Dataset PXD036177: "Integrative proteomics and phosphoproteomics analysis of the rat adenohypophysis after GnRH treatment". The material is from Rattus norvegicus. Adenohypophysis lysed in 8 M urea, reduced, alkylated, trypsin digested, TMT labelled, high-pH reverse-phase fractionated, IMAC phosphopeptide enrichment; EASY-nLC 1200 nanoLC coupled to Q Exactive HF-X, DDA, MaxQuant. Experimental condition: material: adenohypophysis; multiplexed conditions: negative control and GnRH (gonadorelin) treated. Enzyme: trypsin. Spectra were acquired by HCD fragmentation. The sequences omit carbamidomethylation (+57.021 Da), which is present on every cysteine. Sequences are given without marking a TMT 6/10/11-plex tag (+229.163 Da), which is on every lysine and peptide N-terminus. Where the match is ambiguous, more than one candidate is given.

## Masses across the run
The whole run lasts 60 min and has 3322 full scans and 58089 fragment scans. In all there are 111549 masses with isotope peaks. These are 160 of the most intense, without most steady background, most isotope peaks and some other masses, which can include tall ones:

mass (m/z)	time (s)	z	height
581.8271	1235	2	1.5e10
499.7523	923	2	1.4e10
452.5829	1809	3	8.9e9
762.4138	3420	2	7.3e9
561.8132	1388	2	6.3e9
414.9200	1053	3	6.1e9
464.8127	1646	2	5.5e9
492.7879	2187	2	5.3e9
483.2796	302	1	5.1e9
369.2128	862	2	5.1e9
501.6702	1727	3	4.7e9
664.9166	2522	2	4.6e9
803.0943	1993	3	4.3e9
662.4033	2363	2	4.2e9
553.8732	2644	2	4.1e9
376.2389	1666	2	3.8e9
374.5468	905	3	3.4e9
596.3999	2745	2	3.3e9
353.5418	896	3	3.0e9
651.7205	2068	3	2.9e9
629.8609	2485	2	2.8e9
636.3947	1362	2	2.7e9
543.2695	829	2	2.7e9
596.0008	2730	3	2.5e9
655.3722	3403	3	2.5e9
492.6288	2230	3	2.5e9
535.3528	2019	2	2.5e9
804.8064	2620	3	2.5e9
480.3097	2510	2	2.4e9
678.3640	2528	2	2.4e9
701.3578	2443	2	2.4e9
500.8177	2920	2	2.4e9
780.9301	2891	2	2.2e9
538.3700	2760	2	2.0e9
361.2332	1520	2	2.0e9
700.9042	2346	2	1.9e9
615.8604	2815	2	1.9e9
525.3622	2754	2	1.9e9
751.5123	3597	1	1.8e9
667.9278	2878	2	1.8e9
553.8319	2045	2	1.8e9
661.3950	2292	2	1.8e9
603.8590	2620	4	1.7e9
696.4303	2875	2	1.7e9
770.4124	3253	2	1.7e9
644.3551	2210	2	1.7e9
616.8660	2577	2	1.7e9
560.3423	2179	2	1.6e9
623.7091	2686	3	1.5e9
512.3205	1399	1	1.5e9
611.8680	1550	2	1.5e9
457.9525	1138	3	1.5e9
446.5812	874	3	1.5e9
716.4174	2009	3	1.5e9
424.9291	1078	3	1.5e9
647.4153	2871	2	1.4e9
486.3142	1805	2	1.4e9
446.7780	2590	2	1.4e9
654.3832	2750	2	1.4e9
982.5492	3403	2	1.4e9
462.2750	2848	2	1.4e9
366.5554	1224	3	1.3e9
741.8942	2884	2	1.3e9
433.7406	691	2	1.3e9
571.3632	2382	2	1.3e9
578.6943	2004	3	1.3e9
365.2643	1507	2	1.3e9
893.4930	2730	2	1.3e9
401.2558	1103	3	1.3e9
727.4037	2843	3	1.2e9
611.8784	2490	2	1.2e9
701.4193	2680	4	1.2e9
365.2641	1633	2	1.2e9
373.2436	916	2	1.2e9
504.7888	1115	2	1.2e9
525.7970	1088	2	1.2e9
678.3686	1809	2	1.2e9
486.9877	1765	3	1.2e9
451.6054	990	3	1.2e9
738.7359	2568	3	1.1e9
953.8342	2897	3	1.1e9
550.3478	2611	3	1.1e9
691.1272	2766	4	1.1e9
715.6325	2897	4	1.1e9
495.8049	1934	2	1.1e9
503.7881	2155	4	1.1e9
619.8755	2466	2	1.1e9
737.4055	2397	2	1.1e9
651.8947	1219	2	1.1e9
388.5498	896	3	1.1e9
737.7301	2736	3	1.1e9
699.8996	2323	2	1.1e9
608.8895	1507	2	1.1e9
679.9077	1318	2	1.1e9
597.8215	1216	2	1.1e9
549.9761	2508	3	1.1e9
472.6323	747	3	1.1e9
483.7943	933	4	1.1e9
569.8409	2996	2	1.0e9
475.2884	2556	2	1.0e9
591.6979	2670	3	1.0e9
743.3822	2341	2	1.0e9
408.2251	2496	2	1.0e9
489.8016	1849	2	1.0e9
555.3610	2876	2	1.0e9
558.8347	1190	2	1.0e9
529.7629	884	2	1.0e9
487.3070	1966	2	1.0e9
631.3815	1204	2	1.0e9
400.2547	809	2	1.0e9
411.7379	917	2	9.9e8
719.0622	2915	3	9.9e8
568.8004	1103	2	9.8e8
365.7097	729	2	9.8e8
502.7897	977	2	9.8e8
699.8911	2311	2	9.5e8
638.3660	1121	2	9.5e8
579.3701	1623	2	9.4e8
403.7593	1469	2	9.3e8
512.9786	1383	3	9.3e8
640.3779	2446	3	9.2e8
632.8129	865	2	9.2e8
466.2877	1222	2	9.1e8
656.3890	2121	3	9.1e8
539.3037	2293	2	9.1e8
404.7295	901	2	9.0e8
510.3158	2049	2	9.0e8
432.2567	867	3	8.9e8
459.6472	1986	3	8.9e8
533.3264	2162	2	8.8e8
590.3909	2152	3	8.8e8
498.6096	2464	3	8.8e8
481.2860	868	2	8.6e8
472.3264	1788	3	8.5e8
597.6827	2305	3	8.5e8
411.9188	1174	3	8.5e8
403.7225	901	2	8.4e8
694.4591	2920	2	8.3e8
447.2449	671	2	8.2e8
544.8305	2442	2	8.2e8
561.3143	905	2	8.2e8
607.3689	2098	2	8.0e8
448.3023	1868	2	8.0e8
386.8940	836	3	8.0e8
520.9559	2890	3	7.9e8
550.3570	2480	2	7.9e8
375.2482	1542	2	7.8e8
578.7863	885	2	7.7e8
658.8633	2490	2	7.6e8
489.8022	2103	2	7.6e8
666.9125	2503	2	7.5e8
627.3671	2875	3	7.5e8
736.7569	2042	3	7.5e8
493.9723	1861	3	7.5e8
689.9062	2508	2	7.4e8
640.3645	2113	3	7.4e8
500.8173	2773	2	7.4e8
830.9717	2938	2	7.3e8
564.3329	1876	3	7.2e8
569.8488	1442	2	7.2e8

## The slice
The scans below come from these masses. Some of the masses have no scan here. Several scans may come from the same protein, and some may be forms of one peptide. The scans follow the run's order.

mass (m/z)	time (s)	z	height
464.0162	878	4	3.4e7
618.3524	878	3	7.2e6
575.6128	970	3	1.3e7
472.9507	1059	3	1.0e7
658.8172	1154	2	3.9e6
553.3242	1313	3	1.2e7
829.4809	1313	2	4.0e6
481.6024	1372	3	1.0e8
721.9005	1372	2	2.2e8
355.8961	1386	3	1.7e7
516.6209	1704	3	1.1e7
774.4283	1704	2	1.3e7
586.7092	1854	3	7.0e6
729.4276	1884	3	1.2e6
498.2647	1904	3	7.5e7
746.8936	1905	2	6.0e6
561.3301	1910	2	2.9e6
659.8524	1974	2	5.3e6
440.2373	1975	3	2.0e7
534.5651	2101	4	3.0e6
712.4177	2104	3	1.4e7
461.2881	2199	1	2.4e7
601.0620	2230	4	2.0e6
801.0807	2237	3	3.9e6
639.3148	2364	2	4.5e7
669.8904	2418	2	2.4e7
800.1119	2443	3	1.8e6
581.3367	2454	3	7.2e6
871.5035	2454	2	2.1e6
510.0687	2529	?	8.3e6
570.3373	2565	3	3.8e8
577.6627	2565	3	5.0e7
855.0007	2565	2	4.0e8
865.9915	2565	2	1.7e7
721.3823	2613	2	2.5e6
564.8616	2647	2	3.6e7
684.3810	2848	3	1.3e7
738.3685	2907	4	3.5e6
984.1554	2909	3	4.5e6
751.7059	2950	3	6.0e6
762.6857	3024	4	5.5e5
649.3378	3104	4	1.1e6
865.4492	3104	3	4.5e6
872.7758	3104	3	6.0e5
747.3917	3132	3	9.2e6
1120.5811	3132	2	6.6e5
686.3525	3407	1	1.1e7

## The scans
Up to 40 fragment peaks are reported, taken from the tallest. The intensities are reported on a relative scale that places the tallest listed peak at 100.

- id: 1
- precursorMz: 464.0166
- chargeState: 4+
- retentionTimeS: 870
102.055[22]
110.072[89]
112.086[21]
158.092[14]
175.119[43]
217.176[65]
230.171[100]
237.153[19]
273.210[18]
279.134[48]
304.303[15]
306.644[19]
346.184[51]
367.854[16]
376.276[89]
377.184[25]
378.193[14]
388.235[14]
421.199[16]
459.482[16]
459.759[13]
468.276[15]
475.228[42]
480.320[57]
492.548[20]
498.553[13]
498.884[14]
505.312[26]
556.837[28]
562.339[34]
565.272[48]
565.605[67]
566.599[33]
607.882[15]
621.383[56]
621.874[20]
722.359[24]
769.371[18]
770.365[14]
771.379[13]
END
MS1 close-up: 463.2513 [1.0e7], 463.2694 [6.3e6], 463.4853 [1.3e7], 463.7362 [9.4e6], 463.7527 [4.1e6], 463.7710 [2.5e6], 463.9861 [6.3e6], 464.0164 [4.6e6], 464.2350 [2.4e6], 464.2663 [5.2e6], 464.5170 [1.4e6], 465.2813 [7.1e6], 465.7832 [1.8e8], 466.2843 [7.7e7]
Peaks accounted for: {"immonium E": 102.055, "immonium H": 110.072, "immonium R-NH3": 112.086, "y1-NH3": 158.092, "y1": 175.119, "tag ion": 230.171, "a1": 273.210, "y6++": 306.644, "y4": 346.184, "b2": 388.235, "precursor-NH3++++": 459.759, "y5": 475.228, "b5++": 480.320, "b8++": 621.383}
Proposed peptide: ASITKPGQHEGGGR
Estimated probability: 90%
Protein: RUS family member 1 (Rusf1, Q499P8)

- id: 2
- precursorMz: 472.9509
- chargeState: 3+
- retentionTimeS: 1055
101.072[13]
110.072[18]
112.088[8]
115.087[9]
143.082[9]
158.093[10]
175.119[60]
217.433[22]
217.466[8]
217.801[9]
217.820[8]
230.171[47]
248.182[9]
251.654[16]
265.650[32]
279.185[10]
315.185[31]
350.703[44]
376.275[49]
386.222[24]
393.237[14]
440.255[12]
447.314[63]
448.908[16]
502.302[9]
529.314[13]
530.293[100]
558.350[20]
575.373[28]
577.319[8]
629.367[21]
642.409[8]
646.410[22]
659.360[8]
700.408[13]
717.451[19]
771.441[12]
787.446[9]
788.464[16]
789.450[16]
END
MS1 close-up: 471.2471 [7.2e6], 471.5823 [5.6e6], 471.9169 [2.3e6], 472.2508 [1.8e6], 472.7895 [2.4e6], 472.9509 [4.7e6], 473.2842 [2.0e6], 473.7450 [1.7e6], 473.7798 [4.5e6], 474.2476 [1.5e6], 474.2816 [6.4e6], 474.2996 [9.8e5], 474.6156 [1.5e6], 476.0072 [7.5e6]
Peaks accounted for: {"immonium Q": 101.072, "immonium H": 110.072, "int AA-CO": 115.087, "int AA": 143.082, "tag ion": 230.171, "b2++": 265.650, "b3++": 315.185, "b4++": 350.703, "y1": 376.275, "b5++": 386.222, "b1": 393.237, "y2": 447.314, "a2": 502.302, "b2": 530.293, "y3-NH3": 558.350, "y3": 575.373, "b3": 629.367, "y4": 646.410, "y5": 717.451, "b5": 771.441}
Proposed peptide: YHVAAAQAK
Estimated probability: 99%
Protein: Coiled-coil and C2 domain-containing protein 1A (Cc2d1a, Q66HA5)

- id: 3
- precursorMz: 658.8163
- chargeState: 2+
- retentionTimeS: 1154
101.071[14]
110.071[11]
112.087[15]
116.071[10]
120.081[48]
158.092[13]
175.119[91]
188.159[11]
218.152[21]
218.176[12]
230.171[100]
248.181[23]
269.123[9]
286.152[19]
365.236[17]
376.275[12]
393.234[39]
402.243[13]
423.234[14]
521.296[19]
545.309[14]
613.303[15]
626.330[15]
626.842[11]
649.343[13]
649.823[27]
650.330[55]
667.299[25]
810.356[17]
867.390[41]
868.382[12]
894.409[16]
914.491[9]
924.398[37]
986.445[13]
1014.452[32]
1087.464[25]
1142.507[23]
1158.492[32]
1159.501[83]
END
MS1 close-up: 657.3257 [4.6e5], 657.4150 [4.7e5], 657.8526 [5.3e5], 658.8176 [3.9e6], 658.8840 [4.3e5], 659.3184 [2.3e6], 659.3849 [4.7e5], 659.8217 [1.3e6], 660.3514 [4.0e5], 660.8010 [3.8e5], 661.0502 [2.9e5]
Peaks accounted for: {"immonium Q": 101.071, "immonium R-NH3": 112.087, "immonium F": 120.081, "y1-NH3": 158.092, "y1": 175.119, "tag ion": 230.171, "y2-NH3": 286.152, "a1": 365.236, "b1": 393.234, "b2": 521.296, "precursor-H2O++": 649.823, "b3": 650.330, "y5": 667.299, "b4": 810.356, "b5": 867.390, "y7": 924.398, "b6": 1014.452, "b7": 1142.507}
Proposed peptide: YQECGFQR
Estimated probability: 99%
Protein: Hexosaminidase D (Hexd, F1LR76)

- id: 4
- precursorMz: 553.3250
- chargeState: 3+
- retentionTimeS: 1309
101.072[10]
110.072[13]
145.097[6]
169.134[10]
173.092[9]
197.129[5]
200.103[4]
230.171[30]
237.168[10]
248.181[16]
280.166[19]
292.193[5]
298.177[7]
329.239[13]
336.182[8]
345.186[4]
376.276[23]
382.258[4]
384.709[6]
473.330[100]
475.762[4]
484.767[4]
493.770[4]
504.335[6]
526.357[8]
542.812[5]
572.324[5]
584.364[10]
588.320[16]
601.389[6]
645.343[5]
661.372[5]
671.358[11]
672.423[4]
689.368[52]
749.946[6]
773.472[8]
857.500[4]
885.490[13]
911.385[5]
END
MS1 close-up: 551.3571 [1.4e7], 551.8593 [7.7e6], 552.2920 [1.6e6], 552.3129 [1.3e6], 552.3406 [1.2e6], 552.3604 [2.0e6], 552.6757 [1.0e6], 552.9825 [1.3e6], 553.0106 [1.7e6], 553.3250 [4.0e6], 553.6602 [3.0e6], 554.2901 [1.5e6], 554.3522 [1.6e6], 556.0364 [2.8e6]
Peaks accounted for: {"immonium Q": 101.072, "int TA-CO": 145.097, "int PV-CO": 169.134, "int TA": 173.092, "int PV": 197.129, "int AQ": 200.103, "tag ion": 230.171, "y2++": 237.168, "int TPV-H2O": 280.166, "int TPV": 298.177, "y1": 376.276, "y2": 473.330, "y3-NH3": 584.364, "b3": 588.320, "y3": 601.389, "a4": 661.372, "b4-H2O": 671.358, "y4": 672.423, "b4": 689.368, "y5": 773.472, "a6": 857.500, "b6": 885.490}
Proposed peptide: ETQTPVTAQPK
Estimated probability: 99%
Protein: Cytoplasmic dynein 1 intermediate chain 2 (Dync1i2, Q62871)

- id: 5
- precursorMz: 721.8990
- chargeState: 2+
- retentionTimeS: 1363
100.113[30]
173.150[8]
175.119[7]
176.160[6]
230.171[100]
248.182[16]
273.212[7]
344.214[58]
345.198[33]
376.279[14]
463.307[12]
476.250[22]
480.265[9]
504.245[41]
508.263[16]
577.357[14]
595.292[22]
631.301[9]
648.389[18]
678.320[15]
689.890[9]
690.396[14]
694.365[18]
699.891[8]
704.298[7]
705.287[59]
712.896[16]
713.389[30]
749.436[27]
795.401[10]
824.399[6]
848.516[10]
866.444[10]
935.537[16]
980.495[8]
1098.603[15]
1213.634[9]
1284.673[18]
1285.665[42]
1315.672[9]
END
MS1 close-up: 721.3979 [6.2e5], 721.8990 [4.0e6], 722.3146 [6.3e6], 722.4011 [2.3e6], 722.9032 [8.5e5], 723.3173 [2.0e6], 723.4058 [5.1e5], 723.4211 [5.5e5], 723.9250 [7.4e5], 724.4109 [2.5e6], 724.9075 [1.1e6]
Peaks accounted for: {"tag ion": 230.171, "b1": 345.198, "y1": 376.279, "y2": 463.307, "a2": 480.265, "b2": 508.263, "y3": 577.357, "b3": 595.292, "y4": 648.389, "b4": 694.365, "precursor-H2O++": 712.896, "precursor-NH3++": 713.389, "y5": 749.436, "b5": 795.401, "y6": 848.516, "b6": 866.444, "y7": 935.537, "b7": 980.495, "y8": 1098.603}
Proposed peptide: DYSVTANSK
Estimated probability: 99%
Protein: L-lactate dehydrogenase A chain (Ldha, P04642) (or a close relative)

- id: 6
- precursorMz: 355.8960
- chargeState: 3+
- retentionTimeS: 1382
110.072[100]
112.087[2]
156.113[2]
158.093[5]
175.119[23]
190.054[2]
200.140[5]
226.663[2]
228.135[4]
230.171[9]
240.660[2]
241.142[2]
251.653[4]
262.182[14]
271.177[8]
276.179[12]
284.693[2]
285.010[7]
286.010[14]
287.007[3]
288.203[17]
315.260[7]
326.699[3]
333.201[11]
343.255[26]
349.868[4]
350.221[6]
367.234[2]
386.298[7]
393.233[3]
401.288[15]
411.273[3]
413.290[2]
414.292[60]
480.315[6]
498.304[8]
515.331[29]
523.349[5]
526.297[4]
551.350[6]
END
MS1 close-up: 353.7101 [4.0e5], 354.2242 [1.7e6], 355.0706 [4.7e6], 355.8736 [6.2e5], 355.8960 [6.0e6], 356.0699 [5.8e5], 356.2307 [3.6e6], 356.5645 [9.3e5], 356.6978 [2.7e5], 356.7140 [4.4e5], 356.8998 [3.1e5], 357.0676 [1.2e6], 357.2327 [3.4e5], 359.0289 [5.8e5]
Peaks accounted for: {"immonium H": 110.072, "immonium R-NH3": 112.087, "y1-NH3": 158.093, "y1": 175.119, "int NL-CO": 200.140, "int NL": 228.135, "tag ion": 230.171, "y2-NH3": 271.177, "b3++": 276.179, "y2": 288.203, "y5++": 326.699, "b4++": 333.201, "precursor-NH3+++": 350.221, "a2": 386.298, "y3": 401.288, "b2": 414.292, "y4-NH3": 498.304, "y4": 515.331, "b3": 551.350}
Proposed peptide: ALHNLLR
Estimated probability: 75%
Protein: G-protein coupled receptor 4 (Gpr4, Q4KLH9), if the peptide is right

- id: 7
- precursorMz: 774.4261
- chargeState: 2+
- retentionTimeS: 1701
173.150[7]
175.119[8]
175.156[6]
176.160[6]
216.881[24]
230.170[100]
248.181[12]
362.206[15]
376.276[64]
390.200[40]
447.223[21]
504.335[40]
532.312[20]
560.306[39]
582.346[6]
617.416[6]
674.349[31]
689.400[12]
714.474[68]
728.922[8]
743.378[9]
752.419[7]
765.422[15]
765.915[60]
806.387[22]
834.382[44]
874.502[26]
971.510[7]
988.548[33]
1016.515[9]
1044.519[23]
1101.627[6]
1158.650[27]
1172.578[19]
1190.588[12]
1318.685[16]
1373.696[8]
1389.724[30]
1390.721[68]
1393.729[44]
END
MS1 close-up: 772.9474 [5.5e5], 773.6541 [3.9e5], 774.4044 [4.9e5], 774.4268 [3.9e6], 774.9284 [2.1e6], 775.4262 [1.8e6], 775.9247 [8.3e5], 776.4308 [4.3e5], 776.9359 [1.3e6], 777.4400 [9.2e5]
Peaks accounted for: {"tag ion": 230.170, "a1": 362.206, "y1": 376.276, "b1": 390.200, "b2": 447.223, "y2": 504.335, "a3": 532.312, "b3": 560.306, "y3": 617.416, "b4": 674.349, "y4": 714.474, "precursor-H2O++": 765.422, "precursor-NH3++": 765.915, "a5": 806.387, "b5": 834.382, "y5": 874.502, "y6": 988.548, "b7": 1044.519, "y7": 1101.627, "y8": 1158.650, "b8": 1172.578}
Proposed peptide: CGINCPIQK
Estimated probability: 99%
Protein: NPC intracellular cholesterol transporter 2 (Npc2, F7FJQ3)

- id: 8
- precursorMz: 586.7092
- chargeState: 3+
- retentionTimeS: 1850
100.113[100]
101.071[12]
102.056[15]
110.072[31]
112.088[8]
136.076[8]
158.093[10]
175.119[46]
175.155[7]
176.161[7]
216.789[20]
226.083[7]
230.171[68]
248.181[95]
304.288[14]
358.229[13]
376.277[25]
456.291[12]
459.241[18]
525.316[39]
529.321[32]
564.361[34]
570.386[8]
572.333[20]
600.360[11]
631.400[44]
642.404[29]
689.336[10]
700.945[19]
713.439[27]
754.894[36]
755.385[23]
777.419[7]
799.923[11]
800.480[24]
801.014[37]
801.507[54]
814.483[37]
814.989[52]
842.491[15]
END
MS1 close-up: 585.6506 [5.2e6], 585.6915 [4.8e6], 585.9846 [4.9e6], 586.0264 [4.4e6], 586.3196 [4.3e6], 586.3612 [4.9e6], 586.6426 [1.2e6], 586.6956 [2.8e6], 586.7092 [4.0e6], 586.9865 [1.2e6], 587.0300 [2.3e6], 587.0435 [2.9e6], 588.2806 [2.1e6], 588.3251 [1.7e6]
Peaks accounted for: {"immonium Q": 101.071, "immonium E": 102.056, "tag ion": 230.171, "b1": 358.229, "y1": 376.277, "b6++": 564.361, "b3": 600.360, "y4": 631.400, "y9++": 700.945}
Proposed peptide: QLEGLKPGTK
Estimated probability: 45%
Protein: Pogo transposable element derived with ZNF domain (Pogz, A0ABK0LDR4), if the peptide is right

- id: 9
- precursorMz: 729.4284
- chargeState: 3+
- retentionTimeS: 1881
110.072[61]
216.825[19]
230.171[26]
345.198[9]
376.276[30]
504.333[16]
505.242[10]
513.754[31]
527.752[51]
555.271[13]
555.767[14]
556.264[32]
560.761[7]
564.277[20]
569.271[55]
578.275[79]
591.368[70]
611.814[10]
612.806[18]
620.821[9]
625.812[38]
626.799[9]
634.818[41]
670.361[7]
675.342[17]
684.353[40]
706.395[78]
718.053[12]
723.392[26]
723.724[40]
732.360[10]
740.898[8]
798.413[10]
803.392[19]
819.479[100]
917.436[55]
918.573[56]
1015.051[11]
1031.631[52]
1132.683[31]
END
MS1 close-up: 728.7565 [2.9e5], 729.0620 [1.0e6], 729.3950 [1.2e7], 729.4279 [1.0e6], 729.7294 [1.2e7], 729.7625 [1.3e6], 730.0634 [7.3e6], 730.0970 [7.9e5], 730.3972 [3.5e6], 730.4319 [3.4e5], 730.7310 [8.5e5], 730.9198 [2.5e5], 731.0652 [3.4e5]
Peaks accounted for: {"tag ion": 230.171, "y1": 376.276}
Proposed peptide: IVSSKDYSVTANSK
Estimated probability: 55%
Protein: L-lactate dehydrogenase A chain (Ldha, P04642), if the peptide is right
Looks chimeric with: DVACGANHTLVLDSQK/3 at m/z 729.40, with y2 504.333, y3 591.368, y4 706.395, b5 732.360, b6 803.392, y5 819.479, b7 917.436, y7 1031.631, y8 1132.683

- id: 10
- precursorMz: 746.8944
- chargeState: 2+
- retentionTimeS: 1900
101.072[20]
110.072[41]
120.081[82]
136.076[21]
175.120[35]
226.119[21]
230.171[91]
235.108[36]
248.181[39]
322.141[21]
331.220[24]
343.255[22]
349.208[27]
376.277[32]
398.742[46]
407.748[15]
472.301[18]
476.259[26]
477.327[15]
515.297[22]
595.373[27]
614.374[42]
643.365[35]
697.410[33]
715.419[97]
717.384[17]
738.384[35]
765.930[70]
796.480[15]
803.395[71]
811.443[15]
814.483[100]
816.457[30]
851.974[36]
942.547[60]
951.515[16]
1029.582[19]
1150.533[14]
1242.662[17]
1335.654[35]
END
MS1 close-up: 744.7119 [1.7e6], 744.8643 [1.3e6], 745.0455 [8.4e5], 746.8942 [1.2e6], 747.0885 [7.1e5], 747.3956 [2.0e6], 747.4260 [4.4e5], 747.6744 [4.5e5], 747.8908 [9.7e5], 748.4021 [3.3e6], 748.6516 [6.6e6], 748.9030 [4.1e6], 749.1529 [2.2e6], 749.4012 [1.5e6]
Peaks accounted for: {"immonium H": 110.072, "immonium F": 120.081, "immonium Y": 136.076, "y1": 175.120, "tag ion": 230.171, "b1": 343.255, "b2": 472.301, "b6++": 476.259, "precursor-NH3++": 738.384, "b6": 951.515, "y9": 1150.533}
Proposed peptide: LEENVHYFGR
Estimated probability: 90%
Protein: Complex I assembly factor ACAD9, mitochondrial (Acad9, B1WC61)

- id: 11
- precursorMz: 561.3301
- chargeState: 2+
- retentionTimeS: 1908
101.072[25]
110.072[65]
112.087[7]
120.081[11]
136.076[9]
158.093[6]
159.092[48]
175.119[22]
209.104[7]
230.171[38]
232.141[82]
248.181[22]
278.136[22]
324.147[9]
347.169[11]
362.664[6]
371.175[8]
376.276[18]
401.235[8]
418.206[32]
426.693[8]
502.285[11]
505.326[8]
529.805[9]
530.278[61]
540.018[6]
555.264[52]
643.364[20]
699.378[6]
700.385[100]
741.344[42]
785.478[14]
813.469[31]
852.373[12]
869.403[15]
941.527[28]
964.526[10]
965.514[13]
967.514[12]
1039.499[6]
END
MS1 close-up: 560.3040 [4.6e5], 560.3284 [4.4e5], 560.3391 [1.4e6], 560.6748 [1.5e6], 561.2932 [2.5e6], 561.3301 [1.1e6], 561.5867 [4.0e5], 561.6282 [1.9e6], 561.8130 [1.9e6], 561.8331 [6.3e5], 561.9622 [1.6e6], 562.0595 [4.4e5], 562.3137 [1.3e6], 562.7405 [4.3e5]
Peaks accounted for: {"immonium R-NH3": 112.087, "immonium F": 120.081, "y1-NH3": 158.093, "y1": 175.119, "tag ion": 230.171}
Proposed peptide: AFTPLSTR
Estimated probability: 60%
Protein: Neuropilin-1 (Nrp1, Q9QWJ9), if the peptide is right

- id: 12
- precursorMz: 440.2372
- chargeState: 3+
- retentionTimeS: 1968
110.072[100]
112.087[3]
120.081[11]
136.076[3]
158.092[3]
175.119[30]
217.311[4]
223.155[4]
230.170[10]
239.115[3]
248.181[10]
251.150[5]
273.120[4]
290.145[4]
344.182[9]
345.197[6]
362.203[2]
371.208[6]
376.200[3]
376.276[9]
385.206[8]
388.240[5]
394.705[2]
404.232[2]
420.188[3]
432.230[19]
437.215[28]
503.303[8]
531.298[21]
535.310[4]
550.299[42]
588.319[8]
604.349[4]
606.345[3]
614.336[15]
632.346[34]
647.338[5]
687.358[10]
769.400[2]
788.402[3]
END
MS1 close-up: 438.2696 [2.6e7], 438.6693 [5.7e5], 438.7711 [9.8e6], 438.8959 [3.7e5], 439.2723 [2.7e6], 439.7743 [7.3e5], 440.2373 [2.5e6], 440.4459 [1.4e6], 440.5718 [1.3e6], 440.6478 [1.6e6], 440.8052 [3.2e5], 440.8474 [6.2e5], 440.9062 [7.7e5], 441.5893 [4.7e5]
Peaks accounted for: {"immonium H": 110.072, "immonium R-NH3": 112.087, "immonium F": 120.081, "y1-NH3": 158.092, "y1": 175.119, "int HL-CO": 223.155, "tag ion": 230.170, "int TH": 239.115, "int HL": 251.150, "y2-NH3": 273.120, "y2": 290.145, "y5++": 344.182, "b1": 345.197, "b5-H2O++": 376.200, "b5++": 385.206, "y6++": 394.705, "a2": 404.232, "y3-NH3": 420.188, "b2": 432.230, "y3": 437.215, "a3": 503.303, "b3": 531.298, "y4": 550.299, "a4": 604.349, "b4-H2O": 614.336, "b4": 632.346, "y5": 687.358, "b5": 769.400, "y6": 788.402}
Proposed peptide: DSVTHLFDR
Estimated probability: 99%
Protein: Vesicle amine transport 1-like (Vat1l, M0R3N4)

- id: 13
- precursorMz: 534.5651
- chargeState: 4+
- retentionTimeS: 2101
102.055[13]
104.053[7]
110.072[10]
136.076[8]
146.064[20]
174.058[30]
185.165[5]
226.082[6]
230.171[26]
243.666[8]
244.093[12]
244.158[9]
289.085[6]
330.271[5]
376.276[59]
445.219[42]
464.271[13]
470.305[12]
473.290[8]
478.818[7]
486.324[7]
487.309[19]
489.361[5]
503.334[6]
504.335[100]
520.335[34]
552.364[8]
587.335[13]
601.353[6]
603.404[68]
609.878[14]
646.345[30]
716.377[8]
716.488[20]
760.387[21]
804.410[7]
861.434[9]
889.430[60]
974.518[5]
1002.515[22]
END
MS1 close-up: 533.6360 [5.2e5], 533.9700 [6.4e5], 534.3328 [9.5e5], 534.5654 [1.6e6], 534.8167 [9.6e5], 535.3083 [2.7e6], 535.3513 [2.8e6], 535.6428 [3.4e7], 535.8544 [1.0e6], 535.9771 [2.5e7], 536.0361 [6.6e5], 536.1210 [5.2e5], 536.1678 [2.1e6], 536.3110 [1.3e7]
Peaks accounted for: {"immonium E": 102.055, "immonium Y": 136.076, "tag ion": 230.171, "y1": 376.276, "b2": 464.271, "y5++": 552.364, "y6++": 609.878, "b5": 804.410}
Proposed peptide: YAPENLDEQIKK
Estimated probability: 90%
Protein: Complex I assembly factor ACAD9, mitochondrial (Acad9, B1WC61)

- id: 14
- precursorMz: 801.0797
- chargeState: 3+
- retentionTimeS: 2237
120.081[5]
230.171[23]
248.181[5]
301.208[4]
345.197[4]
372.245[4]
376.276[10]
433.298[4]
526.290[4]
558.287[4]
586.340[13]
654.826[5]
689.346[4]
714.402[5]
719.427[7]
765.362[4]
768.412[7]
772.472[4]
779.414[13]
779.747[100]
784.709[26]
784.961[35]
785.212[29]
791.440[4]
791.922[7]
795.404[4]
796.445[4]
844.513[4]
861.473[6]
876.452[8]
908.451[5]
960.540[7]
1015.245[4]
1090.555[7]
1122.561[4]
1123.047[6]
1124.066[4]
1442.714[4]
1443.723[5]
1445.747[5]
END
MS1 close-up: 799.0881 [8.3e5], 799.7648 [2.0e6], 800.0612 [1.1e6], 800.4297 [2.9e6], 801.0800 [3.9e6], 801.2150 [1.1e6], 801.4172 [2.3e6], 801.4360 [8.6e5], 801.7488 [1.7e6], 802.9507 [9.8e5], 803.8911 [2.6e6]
Peaks accounted for: {"immonium F": 120.081, "tag ion": 230.171, "b1": 301.208, "b2": 372.245, "y1": 376.276, "y2": 433.298, "b4": 586.340, "b6": 714.402, "y5": 719.427, "precursor-CH4SO+++": 779.747, "precursor-NH3+++": 795.404, "b7": 861.473, "y15-CH4SO++": 876.452, "y15++": 908.451, "b8": 960.540}
Proposed peptide: AAVDAGFVPNDM(ox)QVGQTGK with a sodium ion in place of a proton (+21.982 Da) (unlocalised)
Estimated probability: 90%
Protein: Electron transfer flavoprotein subunit alpha, mitochondrial (Etfa, P13803)

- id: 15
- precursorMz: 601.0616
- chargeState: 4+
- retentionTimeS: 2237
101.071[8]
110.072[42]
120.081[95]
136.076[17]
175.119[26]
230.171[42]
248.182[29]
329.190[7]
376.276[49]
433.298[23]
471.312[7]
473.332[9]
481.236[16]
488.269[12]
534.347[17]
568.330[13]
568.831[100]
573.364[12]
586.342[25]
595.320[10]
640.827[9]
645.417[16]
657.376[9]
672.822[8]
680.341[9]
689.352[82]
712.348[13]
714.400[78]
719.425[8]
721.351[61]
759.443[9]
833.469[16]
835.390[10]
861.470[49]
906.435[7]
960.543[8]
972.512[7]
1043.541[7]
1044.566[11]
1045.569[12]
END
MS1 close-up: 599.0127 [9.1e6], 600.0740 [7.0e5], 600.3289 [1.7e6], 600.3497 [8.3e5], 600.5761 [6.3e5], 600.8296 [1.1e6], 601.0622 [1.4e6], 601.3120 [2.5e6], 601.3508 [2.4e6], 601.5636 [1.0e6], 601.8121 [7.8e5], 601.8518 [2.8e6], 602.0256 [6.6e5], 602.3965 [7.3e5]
The same neutral mass as scan 14, at another charge and at about the same time. The peaks in common include scan 14's b4, b6, b7, b8, y1, y2 and y5.
Peaks accounted for: {"immonium Q": 101.071, "immonium F": 120.081, "tag ion": 230.171, "y1": 376.276, "y2": 433.298, "b3": 471.312, "y3": 534.347, "b4-H2O": 568.330, "b4": 586.342, "y10-CH4SO++": 640.827, "b5": 657.376, "y10++": 672.822, "y11-CH4SO++": 689.352, "y11-H2O++": 712.348, "b6": 714.400, "y5": 719.425, "y11++": 721.351, "a7": 833.469, "b7": 861.470, "b8": 960.543}
Proposed peptide: AAVDAGFVPNDM(ox)QVGQTGK, carrying a sodium ion in place of a proton (+21.982 Da) at an undetermined site
Estimated probability: 80%
Other contenders: AAVDAGFVP(ox)NDMQVGQTGK + a sodium ion in place of a proton (+21.982 Da) (site open) - 10%
Protein: Electron transfer flavoprotein subunit alpha, mitochondrial (Etfa, P13803)

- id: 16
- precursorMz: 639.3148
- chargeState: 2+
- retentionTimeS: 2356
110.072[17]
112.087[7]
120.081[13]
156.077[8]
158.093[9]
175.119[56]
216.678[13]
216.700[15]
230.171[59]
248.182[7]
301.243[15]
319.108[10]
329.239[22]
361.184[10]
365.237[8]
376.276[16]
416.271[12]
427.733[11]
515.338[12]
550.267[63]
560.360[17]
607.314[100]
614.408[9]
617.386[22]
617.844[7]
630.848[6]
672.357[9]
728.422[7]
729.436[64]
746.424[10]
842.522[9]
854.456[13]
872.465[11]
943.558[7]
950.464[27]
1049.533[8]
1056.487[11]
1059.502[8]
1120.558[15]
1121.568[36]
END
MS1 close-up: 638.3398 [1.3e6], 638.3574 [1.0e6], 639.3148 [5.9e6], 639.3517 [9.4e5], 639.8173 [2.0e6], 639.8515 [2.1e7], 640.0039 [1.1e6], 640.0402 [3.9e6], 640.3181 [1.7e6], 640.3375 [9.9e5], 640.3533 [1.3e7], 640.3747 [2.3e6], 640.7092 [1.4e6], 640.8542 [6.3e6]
Peaks accounted for: {"immonium R-NH3": 112.087, "immonium F": 120.081, "y1-NH3": 158.093, "y1": 175.119, "tag ion": 230.171, "a1": 365.237, "precursor-CH4SO++": 607.314}
Proposed peptide: YWFTM(ox)ER
Estimated probability: 60%
Protein: V-type proton ATPase subunit S1 (Atp6ap1, O54715), if the peptide is right

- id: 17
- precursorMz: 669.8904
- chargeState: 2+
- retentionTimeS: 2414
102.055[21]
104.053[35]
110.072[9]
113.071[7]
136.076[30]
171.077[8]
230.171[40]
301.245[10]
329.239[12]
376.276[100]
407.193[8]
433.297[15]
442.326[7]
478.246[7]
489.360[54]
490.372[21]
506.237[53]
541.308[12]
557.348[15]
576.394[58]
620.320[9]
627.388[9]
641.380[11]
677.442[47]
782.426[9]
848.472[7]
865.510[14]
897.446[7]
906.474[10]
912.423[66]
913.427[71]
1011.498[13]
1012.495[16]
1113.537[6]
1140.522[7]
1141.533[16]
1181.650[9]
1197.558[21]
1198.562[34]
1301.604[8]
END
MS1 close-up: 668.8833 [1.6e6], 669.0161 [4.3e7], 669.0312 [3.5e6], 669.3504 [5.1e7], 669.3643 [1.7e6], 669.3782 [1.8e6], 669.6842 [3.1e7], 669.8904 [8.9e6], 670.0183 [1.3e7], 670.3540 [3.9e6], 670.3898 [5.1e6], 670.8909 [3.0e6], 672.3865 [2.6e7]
Peaks accounted for: {"tag ion": 230.171, "a1": 301.245, "b1": 329.239, "y1": 376.276, "y2": 433.297, "b2": 442.326, "b3": 557.348, "y5": 782.426, "y6": 897.446, "b6": 906.474}
Proposed peptide: VIDFSDGK
Estimated probability: 99%
Protein: Ig-like domain-containing protein (A0ABK0LXE8)

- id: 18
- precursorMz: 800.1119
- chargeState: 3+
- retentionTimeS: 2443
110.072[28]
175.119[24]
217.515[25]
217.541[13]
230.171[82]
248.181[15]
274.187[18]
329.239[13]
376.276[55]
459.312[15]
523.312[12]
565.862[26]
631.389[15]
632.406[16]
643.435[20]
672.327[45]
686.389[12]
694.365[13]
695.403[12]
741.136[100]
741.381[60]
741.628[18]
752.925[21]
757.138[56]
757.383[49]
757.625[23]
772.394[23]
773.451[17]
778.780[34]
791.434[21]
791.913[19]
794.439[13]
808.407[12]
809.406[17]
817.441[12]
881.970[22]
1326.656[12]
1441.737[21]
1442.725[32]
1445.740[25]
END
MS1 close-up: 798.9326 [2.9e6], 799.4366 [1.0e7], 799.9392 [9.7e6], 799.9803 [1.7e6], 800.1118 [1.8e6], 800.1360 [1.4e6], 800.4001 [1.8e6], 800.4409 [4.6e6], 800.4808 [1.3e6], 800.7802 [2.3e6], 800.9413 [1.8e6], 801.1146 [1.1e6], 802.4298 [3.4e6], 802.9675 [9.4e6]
Peaks accounted for: {"tag ion": 230.171, "y1": 376.276, "y2-CH4SO": 459.312, "y2": 523.312, "b6++": 565.862, "b7++": 631.389, "b8++": 695.403, "b9++": 752.925, "precursor-CH4SO+++": 778.780, "precursor-NH3+++": 794.439, "b10++": 817.441, "b11++": 881.970}
Proposed peptide: KLTELSMQDEELM(ox)K
Estimated probability: 99%
Protein: Mitochondrial import inner membrane translocase subunit Tim10 (Timm10, P62074)

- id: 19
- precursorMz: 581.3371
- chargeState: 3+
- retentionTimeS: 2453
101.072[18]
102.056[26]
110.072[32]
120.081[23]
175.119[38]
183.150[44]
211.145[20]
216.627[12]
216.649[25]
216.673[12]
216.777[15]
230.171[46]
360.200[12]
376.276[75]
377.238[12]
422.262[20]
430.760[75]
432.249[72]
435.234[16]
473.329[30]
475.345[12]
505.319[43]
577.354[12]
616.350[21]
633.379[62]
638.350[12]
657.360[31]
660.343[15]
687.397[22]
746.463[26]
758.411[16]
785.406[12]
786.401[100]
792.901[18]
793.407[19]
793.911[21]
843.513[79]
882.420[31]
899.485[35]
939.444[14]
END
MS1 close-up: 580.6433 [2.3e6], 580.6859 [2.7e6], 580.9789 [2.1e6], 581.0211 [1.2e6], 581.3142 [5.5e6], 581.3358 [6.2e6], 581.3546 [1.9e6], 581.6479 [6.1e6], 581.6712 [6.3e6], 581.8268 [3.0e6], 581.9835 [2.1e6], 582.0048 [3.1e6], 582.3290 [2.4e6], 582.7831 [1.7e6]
Peaks accounted for: {"immonium Q": 101.072, "immonium E": 102.056, "int LP-CO": 183.150, "int LP": 211.145, "tag ion": 230.171, "y1": 376.276, "y5++": 422.262, "b2": 432.249, "y2": 505.319, "y3-NH3": 616.350, "y3": 633.379, "b4": 657.360, "y4": 746.463, "a5": 758.411, "b5": 786.401, "y5": 843.513, "b6": 899.485}
Proposed peptide: MAPQELPLQEK
Estimated probability: 99%
Protein: DNA repair protein XRCC4 (Xrcc4, A0A8I5Y5Z6)
Looks chimeric with: FFNEDGVIRPYR/3 at m/z 581.31, with y1 175.119, y3 435.234, b3 638.350, b5 882.420, b6 939.444

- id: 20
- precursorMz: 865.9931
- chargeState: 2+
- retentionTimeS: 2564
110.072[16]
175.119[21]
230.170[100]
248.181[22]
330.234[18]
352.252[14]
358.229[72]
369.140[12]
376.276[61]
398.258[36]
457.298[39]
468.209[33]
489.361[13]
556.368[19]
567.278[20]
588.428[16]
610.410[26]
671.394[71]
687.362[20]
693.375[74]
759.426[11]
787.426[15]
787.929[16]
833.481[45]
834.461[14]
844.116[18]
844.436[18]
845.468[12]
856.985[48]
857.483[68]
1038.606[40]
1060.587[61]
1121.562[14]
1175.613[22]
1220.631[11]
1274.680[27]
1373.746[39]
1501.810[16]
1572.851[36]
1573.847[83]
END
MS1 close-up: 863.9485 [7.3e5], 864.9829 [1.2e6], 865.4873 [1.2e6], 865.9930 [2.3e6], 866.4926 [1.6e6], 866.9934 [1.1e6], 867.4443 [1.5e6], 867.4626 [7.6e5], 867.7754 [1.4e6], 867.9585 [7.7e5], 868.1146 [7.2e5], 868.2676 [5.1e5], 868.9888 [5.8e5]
Peaks accounted for: {"tag ion": 230.170, "a1": 330.234, "b1": 358.229, "y1": 376.276, "b2": 457.298, "y2": 489.361, "b3": 556.368, "y3": 588.428, "b4": 671.394, "precursor-H2O++": 856.985, "precursor-NH3++": 857.483, "y7": 1060.587, "y8": 1175.613, "y9": 1274.680, "y10": 1373.746}
Proposed peptide: QVVDSAYEVIK with a sodium ion in place of a proton (+21.982 Da) (unlocalised)
Estimated probability: 90%
Protein: L-lactate dehydrogenase A chain (Ldha, P04642)

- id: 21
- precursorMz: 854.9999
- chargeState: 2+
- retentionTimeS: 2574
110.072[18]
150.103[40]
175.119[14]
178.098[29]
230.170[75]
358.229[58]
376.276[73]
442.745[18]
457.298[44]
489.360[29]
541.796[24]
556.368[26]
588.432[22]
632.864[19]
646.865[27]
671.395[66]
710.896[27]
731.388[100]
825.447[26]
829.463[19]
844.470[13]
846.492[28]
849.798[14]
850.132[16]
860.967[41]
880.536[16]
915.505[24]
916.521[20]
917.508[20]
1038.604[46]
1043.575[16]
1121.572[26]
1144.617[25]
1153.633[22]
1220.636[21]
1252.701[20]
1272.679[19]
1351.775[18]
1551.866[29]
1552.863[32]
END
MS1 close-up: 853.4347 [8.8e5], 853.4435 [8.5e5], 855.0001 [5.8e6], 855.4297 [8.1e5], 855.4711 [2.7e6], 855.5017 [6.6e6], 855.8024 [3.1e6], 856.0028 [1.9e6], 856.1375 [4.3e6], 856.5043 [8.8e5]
Relative to scan 20, this peptide measures about 21.99 Da lighter. Shared peaks include scan 20's b1, b2, b3, b4, y1, y2 and y3. Moved by the same mass: that scan's y7 to 1038.604, y8 to 1153.633, y9 to 1252.701, y10 to 1351.775.
Peaks accounted for: {"tag ion": 230.170, "b1": 358.229, "y1": 376.276, "b2": 457.298, "y2": 489.360, "b3": 556.368, "y3": 588.432, "b4": 671.395, "b6": 829.463, "precursor-NH3++": 846.492, "y5": 880.536, "y7": 1038.604, "b8": 1121.572, "y8": 1153.633, "b9": 1220.636, "y9": 1252.701, "y10": 1351.775}
Proposed peptide: QVVDSAYEVIK
Estimated probability: 99%
Protein: L-lactate dehydrogenase A chain (Ldha, P04642)

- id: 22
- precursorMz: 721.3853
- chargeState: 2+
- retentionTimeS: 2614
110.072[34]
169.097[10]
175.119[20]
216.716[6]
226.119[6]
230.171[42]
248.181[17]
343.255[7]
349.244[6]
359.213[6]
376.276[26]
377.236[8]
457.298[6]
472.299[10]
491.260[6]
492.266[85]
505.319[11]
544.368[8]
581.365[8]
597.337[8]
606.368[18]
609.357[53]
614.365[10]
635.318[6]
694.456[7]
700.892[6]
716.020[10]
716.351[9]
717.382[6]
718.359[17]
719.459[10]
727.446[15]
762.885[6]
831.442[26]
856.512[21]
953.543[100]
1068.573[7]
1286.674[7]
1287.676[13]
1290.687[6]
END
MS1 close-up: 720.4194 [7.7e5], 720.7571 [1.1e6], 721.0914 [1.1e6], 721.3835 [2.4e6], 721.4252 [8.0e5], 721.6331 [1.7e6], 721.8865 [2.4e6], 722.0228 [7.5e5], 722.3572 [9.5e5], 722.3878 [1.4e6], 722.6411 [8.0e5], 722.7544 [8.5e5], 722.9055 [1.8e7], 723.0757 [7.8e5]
Peaks accounted for: none made
Proposed peptide: no reliable match

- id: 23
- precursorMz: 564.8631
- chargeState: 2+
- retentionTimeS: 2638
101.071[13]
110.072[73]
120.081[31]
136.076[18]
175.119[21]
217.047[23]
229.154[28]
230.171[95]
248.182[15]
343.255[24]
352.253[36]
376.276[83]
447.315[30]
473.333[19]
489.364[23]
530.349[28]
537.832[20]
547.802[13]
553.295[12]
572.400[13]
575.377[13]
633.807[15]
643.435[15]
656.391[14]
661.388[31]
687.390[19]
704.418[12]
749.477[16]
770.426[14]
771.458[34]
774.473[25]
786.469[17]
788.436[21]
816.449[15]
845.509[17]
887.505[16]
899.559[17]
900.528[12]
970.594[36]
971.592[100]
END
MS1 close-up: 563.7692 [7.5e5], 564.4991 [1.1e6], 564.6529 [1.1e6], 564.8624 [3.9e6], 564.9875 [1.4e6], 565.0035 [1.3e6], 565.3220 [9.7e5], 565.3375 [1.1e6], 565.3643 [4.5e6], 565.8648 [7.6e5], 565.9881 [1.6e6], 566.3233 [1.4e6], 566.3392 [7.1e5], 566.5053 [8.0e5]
Peaks accounted for: {"immonium Q": 101.071, "tag ion": 230.171, "b1": 343.255, "y1": 376.276, "y2": 473.333, "y3": 530.349, "b5": 656.391, "y6": 786.469}
Proposed peptide: LAGQGPK
Estimated probability: 60%
Protein: Small ribosomal subunit protein eS10 (rCG_50506, A6KC81), if the peptide is right

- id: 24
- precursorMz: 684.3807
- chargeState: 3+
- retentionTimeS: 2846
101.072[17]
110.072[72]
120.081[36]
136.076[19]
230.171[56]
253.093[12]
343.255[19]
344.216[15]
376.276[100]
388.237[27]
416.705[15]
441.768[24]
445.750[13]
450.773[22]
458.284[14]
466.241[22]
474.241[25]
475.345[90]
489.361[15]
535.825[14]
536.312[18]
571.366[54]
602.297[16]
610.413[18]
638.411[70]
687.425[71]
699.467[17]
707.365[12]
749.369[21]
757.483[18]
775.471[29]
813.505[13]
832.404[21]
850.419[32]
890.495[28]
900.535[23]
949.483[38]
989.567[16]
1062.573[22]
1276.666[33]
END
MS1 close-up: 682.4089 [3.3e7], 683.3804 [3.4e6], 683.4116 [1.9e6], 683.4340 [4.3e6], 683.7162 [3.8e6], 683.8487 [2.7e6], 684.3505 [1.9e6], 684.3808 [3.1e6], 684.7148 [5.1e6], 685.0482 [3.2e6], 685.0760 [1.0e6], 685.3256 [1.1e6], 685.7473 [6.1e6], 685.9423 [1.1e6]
Peaks accounted for: {"immonium H": 110.072, "immonium F": 120.081, "immonium Y": 136.076, "tag ion": 230.171, "int DH": 253.093, "y1": 376.276, "y4++": 388.237, "y5++": 445.750, "b2": 474.241, "y2": 475.345, "b4": 602.297, "y3": 638.411, "b11++": 707.365, "b5": 749.369, "y4": 775.471, "b6-H2O": 832.404, "b6": 850.419, "y5": 890.495, "b7": 949.483, "y6": 989.567, "b8": 1062.573, "b10": 1276.666}
Proposed peptide: EN(deam)GAFTVLVDHYVK
Estimated probability: 98%
Protein: Isoleucine--tRNA ligase, cytoplasmic (Iars1, F1LS86)

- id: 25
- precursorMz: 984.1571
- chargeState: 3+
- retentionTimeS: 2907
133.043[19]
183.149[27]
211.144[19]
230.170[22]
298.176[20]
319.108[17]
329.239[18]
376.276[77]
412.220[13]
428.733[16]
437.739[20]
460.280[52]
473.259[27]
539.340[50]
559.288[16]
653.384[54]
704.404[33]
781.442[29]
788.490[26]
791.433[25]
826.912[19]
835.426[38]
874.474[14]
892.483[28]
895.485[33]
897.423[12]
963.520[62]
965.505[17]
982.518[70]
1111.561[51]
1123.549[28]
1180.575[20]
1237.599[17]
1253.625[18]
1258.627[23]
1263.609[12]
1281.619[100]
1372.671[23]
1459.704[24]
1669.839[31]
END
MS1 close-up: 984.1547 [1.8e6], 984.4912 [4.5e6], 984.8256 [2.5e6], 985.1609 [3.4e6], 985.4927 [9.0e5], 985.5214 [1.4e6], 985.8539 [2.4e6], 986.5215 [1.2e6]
Peaks accounted for: {"immonium C(cam)": 133.043, "int PL-CO": 183.149, "int PL": 211.144, "tag ion": 230.170, "int PLS": 298.176, "int CGT": 319.108, "b1": 329.239, "y1": 376.276, "int PLSN": 412.220, "b2": 460.280, "y2": 539.340, "int PLSNF": 559.288, "y3": 653.384, "b4": 704.404, "y4": 781.442, "b5": 791.433, "y12-NH3++": 826.912, "y12++": 835.426, "b6-H2O": 874.474, "b6": 892.483, "y5": 895.485, "b7": 963.520, "y6": 982.518, "y7": 1111.561, "b8": 1123.549, "b9": 1180.575, "a10": 1253.625, "y8": 1258.627, "b10-H2O": 1263.609, "b10": 1281.619, "y9": 1372.671, "y10": 1459.704, "y12": 1669.839}
Proposed peptide: VMPFSTACGTPLSNFESNQNYK
Estimated probability: 99%
Protein: Isoleucine--tRNA ligase, cytoplasmic (Iars1, F1LS86)

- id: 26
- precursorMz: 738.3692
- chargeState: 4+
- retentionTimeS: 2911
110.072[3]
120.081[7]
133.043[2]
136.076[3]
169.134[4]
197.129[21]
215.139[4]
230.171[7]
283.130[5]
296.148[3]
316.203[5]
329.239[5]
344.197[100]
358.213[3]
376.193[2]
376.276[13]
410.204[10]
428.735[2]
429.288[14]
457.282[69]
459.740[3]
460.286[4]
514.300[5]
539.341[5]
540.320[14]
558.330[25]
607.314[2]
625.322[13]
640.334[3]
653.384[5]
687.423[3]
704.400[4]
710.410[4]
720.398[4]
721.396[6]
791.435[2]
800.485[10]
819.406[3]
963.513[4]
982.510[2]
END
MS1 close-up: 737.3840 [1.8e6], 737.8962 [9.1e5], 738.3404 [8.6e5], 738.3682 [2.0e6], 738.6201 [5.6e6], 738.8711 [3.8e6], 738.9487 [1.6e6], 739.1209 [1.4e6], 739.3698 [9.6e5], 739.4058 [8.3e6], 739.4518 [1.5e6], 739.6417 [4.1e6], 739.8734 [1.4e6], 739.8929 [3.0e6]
The same neutral mass as scan 25, at another charge and at about the same time. The peaks in common include scan 25's b2, b4, b5, b7, y1, y2, y3 and y6.
Peaks accounted for: {"immonium F": 120.081, "immonium C(cam)": 133.043, "immonium Y": 136.076, "tag ion": 230.171, "b1": 329.239, "y1": 376.276, "b2": 460.286, "y2": 539.341, "y3": 653.384, "b4": 704.400, "b5": 791.435, "b7": 963.513, "y6": 982.510}
Proposed peptide: VMPFSTACGTPLSNFESNQNYK
Estimated probability: 90%
Protein: Isoleucine--tRNA ligase, cytoplasmic (Iars1, F1LS86)

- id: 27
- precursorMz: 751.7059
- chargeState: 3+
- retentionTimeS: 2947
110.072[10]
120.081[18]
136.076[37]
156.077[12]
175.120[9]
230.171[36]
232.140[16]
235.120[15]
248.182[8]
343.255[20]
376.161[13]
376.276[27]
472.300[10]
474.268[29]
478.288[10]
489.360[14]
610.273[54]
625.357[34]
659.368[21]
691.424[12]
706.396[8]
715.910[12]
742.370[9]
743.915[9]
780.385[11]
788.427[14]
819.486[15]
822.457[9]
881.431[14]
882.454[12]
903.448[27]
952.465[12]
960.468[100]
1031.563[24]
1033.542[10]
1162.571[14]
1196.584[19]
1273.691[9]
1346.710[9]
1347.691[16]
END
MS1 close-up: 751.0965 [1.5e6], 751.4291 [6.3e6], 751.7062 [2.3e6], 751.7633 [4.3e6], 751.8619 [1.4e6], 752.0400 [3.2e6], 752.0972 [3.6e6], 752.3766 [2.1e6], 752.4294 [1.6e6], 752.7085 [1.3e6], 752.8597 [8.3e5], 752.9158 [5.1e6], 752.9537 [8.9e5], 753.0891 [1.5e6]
Peaks accounted for: {"immonium H": 110.072, "immonium F": 120.081, "immonium Y": 136.076, "y1": 156.077, "tag ion": 230.171, "int PH": 235.120, "y3": 376.161, "b2": 478.288, "y5": 610.273, "b3": 625.357, "y7": 780.385, "b4": 788.427, "y8": 881.431, "b5": 903.448, "y9": 952.465, "b6": 960.468, "y11": 1196.584}
Proposed peptide: FTFYDGPPFATGLPHYGH
Estimated probability: 99%
Protein: Isoleucine--tRNA ligase, cytoplasmic (Iars1, F1LS86)

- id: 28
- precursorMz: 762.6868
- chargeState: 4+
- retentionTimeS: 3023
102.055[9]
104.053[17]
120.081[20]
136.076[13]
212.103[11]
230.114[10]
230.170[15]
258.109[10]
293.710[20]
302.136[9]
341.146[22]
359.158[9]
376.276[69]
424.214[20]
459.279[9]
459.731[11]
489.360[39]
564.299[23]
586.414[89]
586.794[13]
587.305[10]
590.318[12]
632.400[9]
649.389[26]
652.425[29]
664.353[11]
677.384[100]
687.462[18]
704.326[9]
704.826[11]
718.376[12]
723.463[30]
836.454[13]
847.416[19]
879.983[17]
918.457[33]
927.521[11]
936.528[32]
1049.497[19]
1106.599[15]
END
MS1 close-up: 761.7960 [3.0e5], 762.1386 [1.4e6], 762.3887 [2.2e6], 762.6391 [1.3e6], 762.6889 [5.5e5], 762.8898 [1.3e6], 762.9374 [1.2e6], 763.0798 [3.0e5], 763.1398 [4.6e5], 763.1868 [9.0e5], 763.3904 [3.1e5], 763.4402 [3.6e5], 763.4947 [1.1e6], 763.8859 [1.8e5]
Peaks accounted for: {"immonium E": 102.055, "immonium Y": 136.076, "tag ion": 230.170, "int PNE": 341.146, "y1": 376.276, "y2": 489.360, "y3": 652.425, "y4": 723.463, "b10++": 836.454, "b11++": 879.983, "b12-H2O++": 927.521, "b12++": 936.528, "b15++": 1106.599}
Proposed peptide: ELDLEENKLESLPNEIAYLK
Estimated probability: 90%
Protein: Leucine-rich repeat protein SHOC-2 (Shoc2, Q6AYI5)

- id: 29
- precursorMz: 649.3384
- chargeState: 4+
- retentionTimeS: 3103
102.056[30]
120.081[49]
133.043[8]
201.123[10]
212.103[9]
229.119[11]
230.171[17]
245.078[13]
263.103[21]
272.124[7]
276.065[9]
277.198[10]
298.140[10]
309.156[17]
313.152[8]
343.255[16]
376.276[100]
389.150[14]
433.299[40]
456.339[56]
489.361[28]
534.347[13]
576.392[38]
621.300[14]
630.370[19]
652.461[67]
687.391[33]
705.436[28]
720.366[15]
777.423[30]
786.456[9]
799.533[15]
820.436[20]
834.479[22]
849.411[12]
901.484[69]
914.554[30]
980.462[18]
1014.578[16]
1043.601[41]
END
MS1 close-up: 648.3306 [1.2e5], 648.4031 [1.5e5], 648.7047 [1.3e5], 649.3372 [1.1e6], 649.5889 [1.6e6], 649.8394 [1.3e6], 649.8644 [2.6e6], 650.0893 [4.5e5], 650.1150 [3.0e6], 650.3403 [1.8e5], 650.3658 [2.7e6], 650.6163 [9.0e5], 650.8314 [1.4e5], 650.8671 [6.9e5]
Peaks accounted for: {"immonium E": 102.056, "immonium C(cam)": 133.043, "tag ion": 230.171, "int GVD": 272.124, "b1": 343.255, "y1": 376.276, "int LDC": 389.150, "y2": 433.299, "y3": 534.347, "b4": 630.370, "b5": 687.391, "b6": 786.456, "y6": 820.436, "b7": 901.484, "y7": 980.462, "b8": 1014.578}
Proposed peptide: ISAEGVDIVLDCLCGDNTGK
Estimated probability: 99%
Protein: Vesicle amine transport 1-like (Vat1l, M0R3N4)
Looks chimeric with: ILPVFDEPPNPTNVEESLK/4 at m/z 649.86, with b2 456.339, y2 489.361, y3 576.392, b4 652.461, y4 705.436, b5 799.533, y5 834.479, b6 914.554, b7 1043.601

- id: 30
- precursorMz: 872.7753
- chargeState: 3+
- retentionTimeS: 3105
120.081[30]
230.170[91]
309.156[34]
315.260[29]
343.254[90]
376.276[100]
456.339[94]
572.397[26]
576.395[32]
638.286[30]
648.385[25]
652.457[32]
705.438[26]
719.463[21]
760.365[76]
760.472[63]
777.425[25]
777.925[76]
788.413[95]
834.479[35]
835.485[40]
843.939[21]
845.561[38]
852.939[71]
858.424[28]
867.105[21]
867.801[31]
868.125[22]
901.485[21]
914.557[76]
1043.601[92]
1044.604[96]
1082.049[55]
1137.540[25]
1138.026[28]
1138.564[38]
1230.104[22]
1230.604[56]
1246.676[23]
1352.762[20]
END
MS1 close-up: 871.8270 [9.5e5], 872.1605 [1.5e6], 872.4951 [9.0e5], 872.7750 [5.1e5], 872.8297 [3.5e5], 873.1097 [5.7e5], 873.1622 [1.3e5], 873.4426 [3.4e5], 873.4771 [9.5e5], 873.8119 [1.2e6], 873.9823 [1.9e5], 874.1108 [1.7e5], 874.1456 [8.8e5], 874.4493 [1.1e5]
Peaks accounted for: none made
Proposed peptide: no reliable match

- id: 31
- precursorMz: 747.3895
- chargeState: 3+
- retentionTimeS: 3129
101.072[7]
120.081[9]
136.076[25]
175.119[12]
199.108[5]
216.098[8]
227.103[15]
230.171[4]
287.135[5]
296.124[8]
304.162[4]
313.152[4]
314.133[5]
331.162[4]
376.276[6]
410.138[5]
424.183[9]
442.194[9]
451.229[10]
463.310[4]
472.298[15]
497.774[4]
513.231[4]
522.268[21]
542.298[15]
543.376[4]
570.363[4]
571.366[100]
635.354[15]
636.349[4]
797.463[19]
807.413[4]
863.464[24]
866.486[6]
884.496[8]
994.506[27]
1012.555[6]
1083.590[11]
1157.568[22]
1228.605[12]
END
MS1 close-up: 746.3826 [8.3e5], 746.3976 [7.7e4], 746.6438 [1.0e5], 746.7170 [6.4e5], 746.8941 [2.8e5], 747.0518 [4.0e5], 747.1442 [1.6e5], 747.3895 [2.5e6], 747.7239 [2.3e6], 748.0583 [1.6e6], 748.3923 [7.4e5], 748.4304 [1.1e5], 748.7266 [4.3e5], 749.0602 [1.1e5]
Peaks accounted for: {"immonium Q": 101.072, "immonium F": 120.081, "immonium Y": 136.076, "y1": 175.119, "int PE-CO": 199.108, "int SQ": 216.098, "int PE": 227.103, "tag ion": 230.171, "y2-NH3": 287.135, "int PES-H2O": 296.124, "y2": 304.162, "int PES": 314.133, "int YMD": 410.138, "int PESQ": 442.194, "y3": 451.229, "b2": 472.298, "int PESQA": 513.231, "y4": 522.268, "a3": 543.376, "b3": 571.366, "y5": 635.354, "b5": 797.463, "y7": 863.464, "b6-H2O": 866.486, "b6": 884.496, "y8": 994.506, "b7": 1012.555, "b8": 1083.590, "y9": 1157.568, "y10": 1228.605}
Proposed peptide: ELVPESQAYMDLLAFER
Estimated probability: 99%
Protein: SWI/SNF-related matrix-associated actin-dependent regulator of chromatin subfamily D member 2 (Smarcd2, O54772)

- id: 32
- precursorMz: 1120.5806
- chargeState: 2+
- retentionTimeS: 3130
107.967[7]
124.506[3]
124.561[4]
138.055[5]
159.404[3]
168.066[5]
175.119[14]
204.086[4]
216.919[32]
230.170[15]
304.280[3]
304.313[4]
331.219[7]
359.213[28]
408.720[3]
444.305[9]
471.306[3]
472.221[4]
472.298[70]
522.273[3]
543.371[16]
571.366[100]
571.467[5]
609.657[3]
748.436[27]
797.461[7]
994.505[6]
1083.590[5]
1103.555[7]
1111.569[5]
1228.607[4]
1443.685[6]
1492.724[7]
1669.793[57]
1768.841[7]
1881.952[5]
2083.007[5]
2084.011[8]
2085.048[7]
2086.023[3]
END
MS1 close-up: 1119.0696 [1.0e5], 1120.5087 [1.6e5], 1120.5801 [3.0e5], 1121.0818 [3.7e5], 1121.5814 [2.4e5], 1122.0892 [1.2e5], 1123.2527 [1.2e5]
The same neutral mass as scan 31, at another charge and at about the same time. Recurring here: scan 31's b2, b3, b5, b8, y1, y4, y8 and y10.
Peaks accounted for: {"y1": 175.119, "tag ion": 230.170, "a1": 331.219, "b1": 359.213, "a2": 444.305, "b2": 472.298, "y4": 522.273, "a3": 543.371, "b3": 571.366, "y6": 748.436, "b5": 797.461, "y8": 994.505, "b8": 1083.590, "precursor-H2O++": 1111.569, "y10": 1228.607, "y12": 1443.685, "b11": 1492.724, "y14": 1669.793, "y15": 1768.841, "y16": 1881.952}
Proposed peptide: ELVPESQAYMDLLAFER
Estimated probability: 99%
Protein: SWI/SNF-related matrix-associated actin-dependent regulator of chromatin subfamily D member 2 (Smarcd2, O54772)

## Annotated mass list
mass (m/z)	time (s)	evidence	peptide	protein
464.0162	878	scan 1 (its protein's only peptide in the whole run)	ASITKPGQHEGGGR	Rusf1 (rests on one peptide)
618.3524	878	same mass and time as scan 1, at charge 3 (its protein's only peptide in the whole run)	ASITKPGQHEGGGR	Rusf1 (rests on one peptide)
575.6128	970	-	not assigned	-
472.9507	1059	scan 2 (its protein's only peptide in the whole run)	YHVAAAQAK	Cc2d1a (rests on one peptide)
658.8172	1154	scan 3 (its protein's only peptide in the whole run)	YQECGFQR	Hexd (rests on one peptide)
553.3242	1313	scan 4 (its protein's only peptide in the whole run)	ETQTPVTAQPK	Dync1i2 (rests on one peptide)
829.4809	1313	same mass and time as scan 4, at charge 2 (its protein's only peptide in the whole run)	ETQTPVTAQPK	Dync1i2 (rests on one peptide)
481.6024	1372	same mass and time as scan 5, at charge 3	DYSVTANSK	Ldha (or a close relative)
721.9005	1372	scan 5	DYSVTANSK	Ldha (or a close relative)
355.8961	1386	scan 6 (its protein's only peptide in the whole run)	ALHNLLR (uncertain)	Gpr4, if the peptide is right (rests on one peptide)
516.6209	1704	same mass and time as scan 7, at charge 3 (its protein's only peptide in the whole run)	CGINCPIQK	Npc2 (rests on one peptide)
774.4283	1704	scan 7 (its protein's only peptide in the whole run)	CGINCPIQK	Npc2 (rests on one peptide)
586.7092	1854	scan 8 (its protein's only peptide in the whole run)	QLEGLKPGTK (only a guess)	Pogz, if the peptide is right (rests on one peptide)
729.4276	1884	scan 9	IVSSKDYSVTANSK (uncertain)	Ldha, if the peptide is right
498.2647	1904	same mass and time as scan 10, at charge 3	LEENVHYFGR	Acad9
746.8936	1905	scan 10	LEENVHYFGR	Acad9
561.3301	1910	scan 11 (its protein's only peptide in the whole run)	AFTPLSTR (uncertain)	Nrp1, if the peptide is right (rests on one peptide)
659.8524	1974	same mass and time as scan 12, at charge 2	DSVTHLFDR	Vat1l
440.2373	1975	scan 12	DSVTHLFDR	Vat1l
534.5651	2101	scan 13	YAPENLDEQIKK	Acad9
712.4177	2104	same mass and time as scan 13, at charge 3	YAPENLDEQIKK	Acad9
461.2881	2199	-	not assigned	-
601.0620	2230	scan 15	AAVDAGFVPNDM(ox)QVGQTGK + a sodium ion in place of a proton (+21.982 Da) (site open) (site uncertain)	Etfa
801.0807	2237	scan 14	AAVDAGFVPNDM(ox)QVGQTGK and a sodium ion in place of a proton (+21.982 Da), position not fixed by the fragments	Etfa
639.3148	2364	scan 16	YWFTM(ox)ER (uncertain)	Atp6ap1, if the peptide is right
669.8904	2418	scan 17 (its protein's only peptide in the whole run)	VIDFSDGK	Ig-like domain-containing protein (A0ABK0LXE8) (rests on one peptide)
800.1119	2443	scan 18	KLTELSMQDEELM(ox)K	Timm10
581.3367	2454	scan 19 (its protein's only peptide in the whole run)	MAPQELPLQEK	Xrcc4 (rests on one peptide)
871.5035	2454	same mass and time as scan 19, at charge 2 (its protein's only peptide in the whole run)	MAPQELPLQEK	Xrcc4 (rests on one peptide)
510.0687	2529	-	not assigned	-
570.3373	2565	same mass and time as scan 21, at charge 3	QVVDSAYEVIK	Ldha
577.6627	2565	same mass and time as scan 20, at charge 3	QVVDSAYEVIK with a sodium ion in place of a proton (+21.982 Da); the site is not settled	Ldha
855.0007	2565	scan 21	QVVDSAYEVIK	Ldha
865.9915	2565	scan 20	QVVDSAYEVIK plus a sodium ion in place of a proton (+21.982 Da), site not determined	Ldha
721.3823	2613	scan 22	not assigned	-
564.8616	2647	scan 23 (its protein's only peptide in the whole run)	LAGQGPK (uncertain)	Small ribosomal subunit protein eS10 (A6KC81), if the peptide is right (rests on one peptide)
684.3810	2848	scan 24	EN(deam)GAFTVLVDHYVK	Iars1
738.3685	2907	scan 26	VMPFSTACGTPLSNFESNQNYK	Iars1
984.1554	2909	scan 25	VMPFSTACGTPLSNFESNQNYK	Iars1
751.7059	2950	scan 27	FTFYDGPPFATGLPHYGH	Iars1
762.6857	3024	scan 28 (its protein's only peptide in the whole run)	ELDLEENKLESLPNEIAYLK	Shoc2 (rests on one peptide)
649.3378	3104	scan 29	ISAEGVDIVLDCLCGDNTGK	Vat1l
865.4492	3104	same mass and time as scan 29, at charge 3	ISAEGVDIVLDCLCGDNTGK	Vat1l
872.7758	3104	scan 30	not assigned	-
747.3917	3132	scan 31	ELVPESQAYMDLLAFER	Smarcd2
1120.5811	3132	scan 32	ELVPESQAYMDLLAFER	Smarcd2
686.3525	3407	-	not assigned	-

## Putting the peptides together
- Scans 5, 20 and 21: 2 peptides of L-lactate dehydrogenase A chain (Ldha, P04642). These scans cover residues 82-90 and 233-243 of its 332 residues. 1 of the peptides could also come from a close relative. Scan 9 may belong here too.
- Scans 10 and 13: 2 peptides of Complex I assembly factor ACAD9, mitochondrial (Acad9, B1WC61). These scans cover residues 505-514 and 593-604 of its 625 residues.
- Scans 12 and 29: 2 peptides of Vesicle amine transport 1-like (Vat1l, M0R3N4). These scans cover residues 221-229 and 240-259 of its 417 residues.
- Scans 24, 25, 26 and 27: 3 peptides of Isoleucine--tRNA ligase, cytoplasmic (Iars1, F1LS86). These scans cover residues 41-58, 178-199 and 301-314 of its 1262 residues.